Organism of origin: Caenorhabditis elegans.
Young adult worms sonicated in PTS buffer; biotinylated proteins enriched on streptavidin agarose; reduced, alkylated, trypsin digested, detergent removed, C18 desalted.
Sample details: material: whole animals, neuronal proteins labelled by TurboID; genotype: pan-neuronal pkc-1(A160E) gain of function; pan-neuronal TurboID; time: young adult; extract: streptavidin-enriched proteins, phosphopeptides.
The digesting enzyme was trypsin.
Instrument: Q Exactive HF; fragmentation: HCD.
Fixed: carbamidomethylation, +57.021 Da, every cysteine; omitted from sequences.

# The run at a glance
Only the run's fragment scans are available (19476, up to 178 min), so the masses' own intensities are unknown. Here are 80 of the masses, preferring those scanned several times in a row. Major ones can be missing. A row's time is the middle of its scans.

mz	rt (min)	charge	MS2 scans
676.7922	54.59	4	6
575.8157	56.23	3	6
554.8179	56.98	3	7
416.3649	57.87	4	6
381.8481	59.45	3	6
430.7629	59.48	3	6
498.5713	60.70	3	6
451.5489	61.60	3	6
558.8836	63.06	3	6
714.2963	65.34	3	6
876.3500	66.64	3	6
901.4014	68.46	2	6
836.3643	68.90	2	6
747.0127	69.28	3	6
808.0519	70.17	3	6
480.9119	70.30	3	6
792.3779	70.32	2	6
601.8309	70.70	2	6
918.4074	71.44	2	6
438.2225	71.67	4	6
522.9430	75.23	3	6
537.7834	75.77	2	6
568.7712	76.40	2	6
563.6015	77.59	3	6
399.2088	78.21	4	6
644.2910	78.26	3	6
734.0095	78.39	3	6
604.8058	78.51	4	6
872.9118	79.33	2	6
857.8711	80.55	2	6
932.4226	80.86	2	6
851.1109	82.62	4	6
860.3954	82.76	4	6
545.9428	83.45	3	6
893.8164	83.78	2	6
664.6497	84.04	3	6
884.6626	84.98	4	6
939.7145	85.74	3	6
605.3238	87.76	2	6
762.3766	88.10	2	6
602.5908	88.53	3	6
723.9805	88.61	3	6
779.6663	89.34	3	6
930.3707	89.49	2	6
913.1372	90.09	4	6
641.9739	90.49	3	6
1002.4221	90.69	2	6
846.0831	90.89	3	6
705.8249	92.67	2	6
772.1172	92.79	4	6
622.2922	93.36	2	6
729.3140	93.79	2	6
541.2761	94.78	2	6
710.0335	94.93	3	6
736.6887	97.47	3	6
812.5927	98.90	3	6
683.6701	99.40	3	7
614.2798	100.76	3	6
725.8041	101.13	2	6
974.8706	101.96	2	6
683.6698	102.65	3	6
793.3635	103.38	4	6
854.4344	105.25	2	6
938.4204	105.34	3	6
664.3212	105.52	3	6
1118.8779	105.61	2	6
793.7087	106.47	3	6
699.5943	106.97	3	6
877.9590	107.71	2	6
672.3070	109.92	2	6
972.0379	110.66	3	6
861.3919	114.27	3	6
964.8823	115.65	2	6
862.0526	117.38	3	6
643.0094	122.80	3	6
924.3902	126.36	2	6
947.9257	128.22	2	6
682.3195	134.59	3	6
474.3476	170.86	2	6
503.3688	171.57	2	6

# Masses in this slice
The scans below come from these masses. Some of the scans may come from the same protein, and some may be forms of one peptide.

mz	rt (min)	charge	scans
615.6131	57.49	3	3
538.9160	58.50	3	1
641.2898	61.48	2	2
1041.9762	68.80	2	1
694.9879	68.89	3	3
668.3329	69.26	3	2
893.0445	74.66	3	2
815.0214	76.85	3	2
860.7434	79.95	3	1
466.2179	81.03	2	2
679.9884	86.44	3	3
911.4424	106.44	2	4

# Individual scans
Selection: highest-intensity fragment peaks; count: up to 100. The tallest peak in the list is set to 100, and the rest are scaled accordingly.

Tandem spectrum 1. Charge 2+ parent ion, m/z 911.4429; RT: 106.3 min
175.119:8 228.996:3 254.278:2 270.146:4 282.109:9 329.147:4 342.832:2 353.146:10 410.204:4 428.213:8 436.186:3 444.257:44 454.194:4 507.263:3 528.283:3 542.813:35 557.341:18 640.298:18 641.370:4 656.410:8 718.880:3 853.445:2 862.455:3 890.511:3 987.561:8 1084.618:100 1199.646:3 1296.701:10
Proposed peptide: VSTAS[+79.9663]PDPPSFVLPTAR, 95%
Source protein: Protein Phosphatase Four Regulatory subunit (ppfr-2, P91198)
Peak identities:
- y10, 1084.62
- y4, 444.26
- y10^2, 542.81
- y5, 557.34
- b7-H3PO4, 640.30
- y12, 1296.70
- y1, 175.12
- y6, 656.41
- b5-H3PO4, 428.21
- y9, 987.56
- b3-H2O, 270.15
- int. PPSFVL, 641.37
- p-H3PO4^2, 862.46
- y11, 1199.65
- int. PPSFV, 528.28
- y8, 890.51
- y14-H3PO4^2, 718.88

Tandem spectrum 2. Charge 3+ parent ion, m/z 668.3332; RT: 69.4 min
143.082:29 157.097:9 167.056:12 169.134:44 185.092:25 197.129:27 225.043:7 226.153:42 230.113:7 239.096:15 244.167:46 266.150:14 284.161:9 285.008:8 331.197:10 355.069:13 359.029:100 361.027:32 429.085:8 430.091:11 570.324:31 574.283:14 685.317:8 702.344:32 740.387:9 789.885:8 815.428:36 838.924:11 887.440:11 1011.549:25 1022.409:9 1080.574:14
Proposed peptide: AASPVSSPKS[+79.9663]PVIQDQSPK, 70%; AASPVSS[+79.9663]PKSPVIQDQSPK, 20%; AASPVS[+79.9663]SPKSPVIQDQSPK, 5%
The fragments leave the site open.
Source protein: Protein Phosphatase Four Regulatory subunit (ppfr-2, P91198)
Peak identities (top candidate):
- y2, 244.17
- y2-H2O, 226.15
- y7, 815.43
- y6, 702.34
- b2, 143.08
- y9, 1011.55
- int. SPV-H2O, 266.15
- y5, 574.28
- y10-H3PO4, 1080.57
- y16^2, 887.44
- y15^2, 838.92
- y3, 331.20
- y3-H2O^2, 157.10
- int. SPV, 284.16
- y14-H3PO4^2, 740.39
- y6-NH3, 685.32
- b3, 230.11

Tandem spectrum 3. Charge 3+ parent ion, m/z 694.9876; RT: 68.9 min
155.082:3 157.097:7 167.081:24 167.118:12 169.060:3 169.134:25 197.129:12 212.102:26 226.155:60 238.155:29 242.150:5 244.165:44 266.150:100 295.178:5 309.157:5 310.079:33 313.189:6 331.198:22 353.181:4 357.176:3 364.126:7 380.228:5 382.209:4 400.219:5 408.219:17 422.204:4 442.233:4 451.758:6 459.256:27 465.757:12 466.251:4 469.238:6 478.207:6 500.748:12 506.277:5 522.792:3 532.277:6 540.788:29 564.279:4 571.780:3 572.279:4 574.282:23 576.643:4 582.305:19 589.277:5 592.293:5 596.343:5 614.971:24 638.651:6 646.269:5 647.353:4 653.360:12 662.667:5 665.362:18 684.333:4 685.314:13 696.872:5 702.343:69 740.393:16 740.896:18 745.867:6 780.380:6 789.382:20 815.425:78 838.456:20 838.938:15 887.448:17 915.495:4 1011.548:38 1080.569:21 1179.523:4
Proposed peptide: AAS[+79.9663]PVSSPKS[+79.9663]PVIQDQSPK, 98%
Source protein: Protein Phosphatase Four Regulatory subunit (ppfr-2, P91198)
Peak identities:
- y7, 815.43
- y6, 702.34
- y2-H2O, 226.16
- y2, 244.17
- y9, 1011.55
- b3, 310.08
- y10-H3PO4^2, 540.79
- y4, 459.26
- b3-H3PO4, 212.10
- int. PV-CO, 169.13
- y5, 574.28
- y3, 331.20
- y10-H3PO4, 1080.57
- y16-H3PO4^2, 838.46
- y14^2, 789.38
- y14-H3PO4^2 M+1, 740.90
- y7^2, 408.22
- y16^2, 887.45
- y14-H3PO4^2, 740.39
- y6-NH3, 685.31
- int. PV, 197.13
- y12-H3PO4^2, 653.36
- int. S[+79.9663]PV, 364.13
- y3-H2O^2, 157.10
- y14-H2O^2, 780.38
- y3-H2O, 313.19
- y13^2, 745.87
- y9^2, 506.28
- int. PKS[+79.9663]PV, 589.28
- int. IQ, 242.15
- b4-H3PO4, 309.16
- int. PVSSPK, 596.34
- y13-H3PO4^2, 696.87
- int. SSPK, 400.22
- y4-NH3, 442.23
- y6-H2O, 684.33
- int. IQD, 357.18

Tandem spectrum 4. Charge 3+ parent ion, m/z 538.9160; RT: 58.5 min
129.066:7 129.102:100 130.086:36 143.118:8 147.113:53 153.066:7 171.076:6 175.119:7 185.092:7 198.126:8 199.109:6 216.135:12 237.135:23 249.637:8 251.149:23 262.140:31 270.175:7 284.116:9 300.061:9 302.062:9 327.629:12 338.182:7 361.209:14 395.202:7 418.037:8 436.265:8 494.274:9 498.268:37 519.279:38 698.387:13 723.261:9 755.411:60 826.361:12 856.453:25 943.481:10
Proposed peptide: KSS[+79.9663]TTSSTGSLHVDK, 40%; KSST[+79.9663]TSSTGSLHVDK, 15%; KSSTTS[+79.9663]STGSLHVDK, 15%; KSSTT[+79.9663]SSTGSLHVDK, 10%; something unlisted, 20%
The fragments leave the site open.
Source protein: Cyclin-dependent kinase inhibitor (CELE_T10G3.8, A4UVL0)
Peak identities (top candidate):
- y1-H2O, 129.10
- y7, 755.41
- y1, 147.11
- y4, 498.27
- y1-NH3, 130.09
- y2, 262.14
- y8, 856.45
- int. HV, 237.14
- int. LH, 251.15
- y3, 361.21
- y6, 698.39
- b2, 216.14
- b6-H2O^2, 327.63
- y9, 943.48
- b5-H2O^2, 284.12
- b2-H2O, 198.13
- y4^2, 249.64
- int. GSLH, 395.20
- int. SLH, 338.18
- b2-NH3, 199.11

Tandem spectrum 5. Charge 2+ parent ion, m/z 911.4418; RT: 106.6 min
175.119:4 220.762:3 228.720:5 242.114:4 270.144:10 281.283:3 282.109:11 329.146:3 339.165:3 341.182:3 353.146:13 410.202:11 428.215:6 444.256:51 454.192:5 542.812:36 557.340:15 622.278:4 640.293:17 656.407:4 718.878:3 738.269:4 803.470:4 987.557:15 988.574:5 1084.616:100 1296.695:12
Same precursor as scan 1 and at about the same time. Shared peaks include that scan's y1, y4, y5, y6, y9, y10, y10^2 and y12.
Proposed peptide: VSTAS[+79.9663]PDPPSFVLPTAR, 95%
Source protein: Protein Phosphatase Four Regulatory subunit (ppfr-2, P91198)
Peak identities:
- y10, 1084.62
- y4, 444.26
- y10^2, 542.81
- b7-H3PO4, 640.29
- y5, 557.34
- y9, 987.56
- y12, 1296.70
- b3-H2O, 270.14
- b5-H3PO4, 428.22
- b7, 738.27
- y6, 656.41
- y7, 803.47
- y1, 175.12
- y14-H3PO4^2, 718.88
- b4-H2O, 341.18

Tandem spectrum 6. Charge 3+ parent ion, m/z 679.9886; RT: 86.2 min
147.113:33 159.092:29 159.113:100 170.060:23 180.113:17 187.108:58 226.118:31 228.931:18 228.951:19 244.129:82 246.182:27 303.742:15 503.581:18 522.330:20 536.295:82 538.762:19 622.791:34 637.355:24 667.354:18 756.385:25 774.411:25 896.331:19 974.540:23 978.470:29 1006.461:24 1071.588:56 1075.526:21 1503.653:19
Proposed peptide: SVDKS[+79.9663]PSDAPSLHDYIVK, 85%; SVDKSPS[+79.9663]DAPSLHDYIVK, 15%
The fragments leave the site open.
Source protein: Uncharacterized protein R10E11.5 (R10E11.5, P34549)
Peak identities (top candidate):
- a2, 159.11
- int. DK, 244.13
- y9^2, 536.30
- b2, 187.11
- y9, 1071.59
- y1, 147.11
- y2, 246.18
- y6, 774.41
- y5, 637.36
- y8, 974.54
- y4, 522.33
- b8, 896.33

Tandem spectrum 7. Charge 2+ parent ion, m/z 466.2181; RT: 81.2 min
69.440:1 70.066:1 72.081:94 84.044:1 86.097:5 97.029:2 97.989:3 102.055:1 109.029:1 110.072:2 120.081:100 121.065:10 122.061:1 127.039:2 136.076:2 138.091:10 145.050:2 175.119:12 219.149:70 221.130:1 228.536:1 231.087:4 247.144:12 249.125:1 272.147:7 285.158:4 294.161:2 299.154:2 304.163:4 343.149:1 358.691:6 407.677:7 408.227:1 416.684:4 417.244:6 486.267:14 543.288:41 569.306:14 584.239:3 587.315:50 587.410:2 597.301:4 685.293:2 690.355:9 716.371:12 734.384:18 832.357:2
Proposed peptide: VFTS[+79.9663]LER, 99%
Source protein: Maternal embryonic leucine zipper kinase (pig-1, U4PR86)
Peak identities:
- immonium F, 120.08
- immonium V, 72.08
- a2, 219.15
- y5-H3PO4, 587.32
- y6-H3PO4, 734.38
- y4-H3PO4, 486.27
- b2, 247.14
- y1, 175.12
- y6-H2O^2, 407.68
- y3, 417.24
- immonium L/I, 86.10
- y6^2, 416.68
- y2, 304.16
- y4, 584.24
- y6, 832.36
- y5, 685.29
- y5-H3PO4^2, 294.16
- int. FT-CO, 221.13
- immonium E-H2O, 84.04
- y5^2, 343.15
- int. FT, 249.13
- immonium E, 102.06

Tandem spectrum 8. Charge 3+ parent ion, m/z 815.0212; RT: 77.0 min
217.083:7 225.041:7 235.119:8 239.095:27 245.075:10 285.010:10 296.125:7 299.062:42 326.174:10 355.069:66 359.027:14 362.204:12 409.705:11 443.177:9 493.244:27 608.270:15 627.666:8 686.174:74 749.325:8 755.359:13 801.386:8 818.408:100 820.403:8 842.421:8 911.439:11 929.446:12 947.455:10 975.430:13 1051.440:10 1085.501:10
Proposed peptide: VKHDFQSSSS[+79.9663]PSEEPLDMSQK, 45%; VKHDFQSS[+79.9663]SSPSEEPLDMSQK, 15%; VKHDFQSSS[+79.9663]SPSEEPLDMSQK, 10%; VKHDFQSSSSPS[+79.9663]EEPLDMSQK, 10%; something unlisted, 20%
The fragments leave the site open.
Source protein: Protein Phosphatase Four Regulatory subunit (ppfr-2, P91198), if the peptide is right
Peak identities (top candidate):
- y7, 818.41
- y4, 493.24
- y5, 608.27
- y3, 362.20
- b8, 929.45
- y7^2, 409.71
- b8-H2O, 911.44
- y8, 947.46
- int. PLD, 326.17
- b10-H3PO4, 1085.50
- int. PSEE, 443.18
- y7-NH3, 801.39
- b7, 842.42
- int. SE, 217.08
- y5-NH3^2, 296.13

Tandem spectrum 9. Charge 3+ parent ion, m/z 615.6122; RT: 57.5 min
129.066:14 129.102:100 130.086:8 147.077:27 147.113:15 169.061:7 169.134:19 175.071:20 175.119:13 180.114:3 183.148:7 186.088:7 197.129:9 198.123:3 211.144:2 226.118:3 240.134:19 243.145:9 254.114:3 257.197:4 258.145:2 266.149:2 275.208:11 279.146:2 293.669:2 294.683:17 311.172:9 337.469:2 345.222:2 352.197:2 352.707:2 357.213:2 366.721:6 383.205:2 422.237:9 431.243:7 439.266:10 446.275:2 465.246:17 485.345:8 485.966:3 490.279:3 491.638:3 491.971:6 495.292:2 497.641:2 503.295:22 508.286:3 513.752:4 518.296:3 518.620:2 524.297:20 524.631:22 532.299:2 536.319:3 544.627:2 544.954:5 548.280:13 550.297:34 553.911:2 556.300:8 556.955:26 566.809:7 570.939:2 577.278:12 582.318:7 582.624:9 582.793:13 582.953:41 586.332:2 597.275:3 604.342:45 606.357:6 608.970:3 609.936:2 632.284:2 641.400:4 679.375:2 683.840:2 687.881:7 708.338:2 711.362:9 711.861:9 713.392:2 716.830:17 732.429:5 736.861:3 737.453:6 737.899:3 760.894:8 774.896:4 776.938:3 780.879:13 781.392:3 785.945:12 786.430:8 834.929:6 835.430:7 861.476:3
Proposed peptide: GQKS[+79.9663]EEEDEKTGTGIR as its M+1 isotope, 99%
Source protein: C2 domain-containing protein (mctp-1, E9P851)
Peak identities:
- y6, 604.34
- p-H3PO4^3 M+1, 582.95
- y5, 503.30
- y13-H3PO4^2, 716.83
- y1, 175.12
- y14-H3PO4^2, 780.88
- y8-H2O^2, 422.24
- p-H3PO4^3, 582.62
- y5-H2O^2, 243.15
- y8^2, 431.24
- b2-NH3, 169.06
- b2, 186.09
- y7^2, 366.72
- y7, 732.43
- y8, 861.48
- y6-H2O, 586.33
- b4-H3PO4, 383.21
- y6-H2O^2, 293.67
- y4, 446.28
- y3, 345.22

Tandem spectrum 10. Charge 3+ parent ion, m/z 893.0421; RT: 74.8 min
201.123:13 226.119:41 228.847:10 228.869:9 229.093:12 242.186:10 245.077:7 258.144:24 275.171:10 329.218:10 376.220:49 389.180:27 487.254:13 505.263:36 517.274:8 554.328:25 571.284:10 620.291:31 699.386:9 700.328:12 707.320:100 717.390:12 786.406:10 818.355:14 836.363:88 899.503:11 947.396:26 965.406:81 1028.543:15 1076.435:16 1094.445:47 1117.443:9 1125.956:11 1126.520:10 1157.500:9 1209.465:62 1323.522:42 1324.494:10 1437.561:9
Proposed peptide: SLKPQYS[+79.9663]LENNNDEEESDETQK, 99%
Source protein: C2 domain-containing protein (mctp-1, E9P851)
Peak identities:
- y6, 707.32
- y7, 836.36
- y8, 965.41
- y10, 1209.47
- y3, 376.22
- y9, 1094.45
- y11, 1323.52
- int. PQ, 226.12
- y4, 505.26
- y5, 620.29
- int. PQY, 389.18
- y8-H2O, 947.40
- b5, 554.33
- y2-NH3, 258.14
- y9-H2O, 1076.44
- b9-H3PO4, 1028.54
- y7-H2O, 818.36
- y4-H2O, 487.25
- b2, 201.12
- int. NN, 229.09
- b6, 717.39
- b8-H3PO4, 899.50
- y19-H3PO4^2, 1125.96
- y2, 275.17
- int. LK, 242.19
- b9, 1126.52
- b3, 329.22
- b7-H3PO4, 786.41
- b6-H2O, 699.39
- y12, 1437.56
- int. KPQY, 517.27
- int. DE, 245.08

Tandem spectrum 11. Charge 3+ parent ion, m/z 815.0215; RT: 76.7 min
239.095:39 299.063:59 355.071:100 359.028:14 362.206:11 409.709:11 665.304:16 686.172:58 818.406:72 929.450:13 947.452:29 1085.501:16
Proposed peptide: VKHDFQSSSS[+79.9663]PSEEPLDMSQK, 65%; VKHDFQSSSSPS[+79.9663]EEPLDMSQK, 10%; something unlisted, 25%
The fragments leave the site open.
Source protein: Protein Phosphatase Four Regulatory subunit (ppfr-2, P91198), if the peptide is right
Peak identities (top candidate):
- y7, 818.41
- y8, 947.45
- b10-H3PO4, 1085.50
- y12-H3PO4^2, 665.30
- b8, 929.45
- y7^2, 409.71
- y3, 362.21

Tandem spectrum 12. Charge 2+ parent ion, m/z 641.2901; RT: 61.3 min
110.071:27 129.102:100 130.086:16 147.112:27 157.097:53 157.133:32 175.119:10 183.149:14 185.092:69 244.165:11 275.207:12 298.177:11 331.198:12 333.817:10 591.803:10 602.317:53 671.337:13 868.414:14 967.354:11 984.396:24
Proposed peptide: SPINTS[+79.9663]PSSSPK, 98%
Source protein: Protein Phosphatase Four Regulatory subunit (ppfr-2, P91198)
Peak identities:
- y1-H2O, 129.10
- b2, 185.09
- y6, 602.32
- a2, 157.10
- y1, 147.11
- y9, 984.40
- y1-NH3, 130.09
- y7-H3PO4, 671.34
- y3, 331.20
- b3, 298.18
- y2, 244.17

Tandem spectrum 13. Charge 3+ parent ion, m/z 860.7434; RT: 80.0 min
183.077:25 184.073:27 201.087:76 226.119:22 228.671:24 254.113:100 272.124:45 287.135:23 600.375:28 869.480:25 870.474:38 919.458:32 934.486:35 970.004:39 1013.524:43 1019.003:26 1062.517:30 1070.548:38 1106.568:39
Proposed peptide: EAAANSAQANSEVEKIAES[+79.9663]PVKEK, 90%
Source protein: Protein Phosphatase Four Regulatory subunit (ppfr-2, P91198)
Peak identities:
- b3-H2O, 254.11
- b2, 201.09
- b3, 272.12
- y19-H3PO4^2, 1013.52
- y18-H3PO4^2, 970.00
- y20-H3PO4^2, 1070.55
- y16-H3PO4^2, 870.47
- y17-H3PO4^2, 934.49
- y16^2, 919.46
- y19^2, 1062.52
- y5, 600.38
- y18^2, 1019.00
- y8-H3PO4, 869.48
- b2-H2O, 183.08
- int. SAQ, 287.14

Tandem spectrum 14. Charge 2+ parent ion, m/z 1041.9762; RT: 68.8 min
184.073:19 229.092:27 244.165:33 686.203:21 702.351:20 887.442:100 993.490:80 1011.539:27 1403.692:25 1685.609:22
The same neutral mass as scan 3, in a different charge state and at about the same time. The peaks in common include scan 3's y2, y6, y9 and y16^2.
Proposed peptide: AAS[+79.9663]PVSSPKS[+79.9663]PVIQDQSPK, 65%; AAS[+79.9663]PVSSPKSPVIQDQS[+79.9663]PK, 10%; something unlisted, 25%
The fragments leave the site open.
Source protein: Protein Phosphatase Four Regulatory subunit (ppfr-2, P91198), if the peptide is right
Peak identities (top candidate):
- y16^2, 887.44
- y2, 244.17
- y9, 1011.54
- y12, 1403.69
- y6, 702.35

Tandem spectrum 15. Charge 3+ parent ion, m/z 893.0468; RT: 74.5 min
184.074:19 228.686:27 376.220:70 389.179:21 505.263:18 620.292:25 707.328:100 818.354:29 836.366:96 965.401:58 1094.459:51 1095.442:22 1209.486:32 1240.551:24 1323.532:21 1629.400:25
The same precursor as scan 10 and at about the same time. The peaks in common include scan 10's y4, y5, y6, y7, y8, y9, y10 and y11.
Proposed peptide: SLKPQYS[+79.9663]LENNNDEEESDETQK, 55%; S[+79.9663]LKPQYSLENNNDEEESDETQK, 25%; SLKPQY[+79.9663]SLENNNDEEESDETQK, 5%
The fragments leave the site open.
Source protein: C2 domain-containing protein (mctp-1, E9P851)
Peak identities (top candidate):
- y6, 707.33
- y7, 836.37
- y3, 376.22
- y8, 965.40
- y9, 1094.46
- y10, 1209.49
- y7-H2O, 818.35
- y5, 620.29
- b10, 1240.55
- y11, 1323.53
- y4, 505.26

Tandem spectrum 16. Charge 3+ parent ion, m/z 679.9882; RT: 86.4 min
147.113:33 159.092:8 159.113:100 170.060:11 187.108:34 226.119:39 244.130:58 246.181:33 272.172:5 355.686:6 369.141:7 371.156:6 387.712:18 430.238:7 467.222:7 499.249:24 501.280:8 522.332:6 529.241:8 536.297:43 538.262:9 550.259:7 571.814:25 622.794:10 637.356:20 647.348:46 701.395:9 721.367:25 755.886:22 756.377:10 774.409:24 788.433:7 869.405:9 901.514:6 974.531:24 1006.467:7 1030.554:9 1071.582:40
The same precursor as scan 6 and at about the same time. Recurring here: that scan's y1, y2, y4, y5, y6, y8, y9 and y9^2.
Proposed peptide: SVDKS[+79.9663]PSDAPSLHDYIVK, 99%
Source protein: Uncharacterized protein R10E11.5 (R10E11.5, P34549)
Peak identities:
- a2, 159.11
- int. DK, 244.13
- y9^2, 536.30
- y9, 1071.58
- b2, 187.11
- y1, 147.11
- y2, 246.18
- y10^2, 571.81
- y13^2, 721.37
- b5-H3PO4, 499.25
- y6, 774.41
- y8, 974.53
- y14-H3PO4^2, 755.89
- y5, 637.36
- y6^2, 387.71
- b9-H3PO4, 869.41
- int. LHDY, 529.24
- int. PSLHD, 550.26
- int. PSDA, 371.16
- y4, 522.33

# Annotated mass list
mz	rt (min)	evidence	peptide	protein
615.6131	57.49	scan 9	GQKS[+79.9663]EEEDEKTGTGIR as its M+1 isotope	mctp-1
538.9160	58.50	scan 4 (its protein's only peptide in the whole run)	KSS[+79.9663]TTSSTGSLHVDK (site uncertain)	Cyclin-dependent kinase inhibitor (A4UVL0) (rests on one peptide)
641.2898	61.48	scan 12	SPINTS[+79.9663]PSSSPK	ppfr-2
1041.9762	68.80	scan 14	AAS[+79.9663]PVSSPKS[+79.9663]PVIQDQSPK (uncertain)	ppfr-2, if the peptide is right
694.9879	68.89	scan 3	AAS[+79.9663]PVSSPKS[+79.9663]PVIQDQSPK	ppfr-2
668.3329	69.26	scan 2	AASPVSSPKS[+79.9663]PVIQDQSPK (site uncertain)	ppfr-2
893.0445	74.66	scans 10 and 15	SLKPQYS[+79.9663]LENNNDEEESDETQK	mctp-1
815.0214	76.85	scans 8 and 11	VKHDFQSSSS[+79.9663]PSEEPLDMSQK (uncertain)	ppfr-2, if the peptide is right
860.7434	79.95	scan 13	EAAANSAQANSEVEKIAES[+79.9663]PVKEK	ppfr-2
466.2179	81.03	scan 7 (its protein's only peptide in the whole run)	VFTS[+79.9663]LER	pig-1 (rests on one peptide)
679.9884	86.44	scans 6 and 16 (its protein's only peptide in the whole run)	SVDKS[+79.9663]PSDAPSLHDYIVK	R10E11.5 (rests on one peptide)
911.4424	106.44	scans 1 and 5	VSTAS[+79.9663]PDPPSFVLPTAR	ppfr-2

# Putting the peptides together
- Scans 1, 2, 3, 5, 12 and 13: 4 peptides of Protein Phosphatase Four Regulatory subunit (ppfr-2, P91198). These scans cover residues 114-137, 279-307 and 318-336 of its 378 residues. Scans 8, 11 and 14 may belong here too.
- Scans 9, 10 and 15: 2 peptides of C2 domain-containing protein (mctp-1, E9P851). These scans cover residues 110-131 and 683-698 of its 810 residues.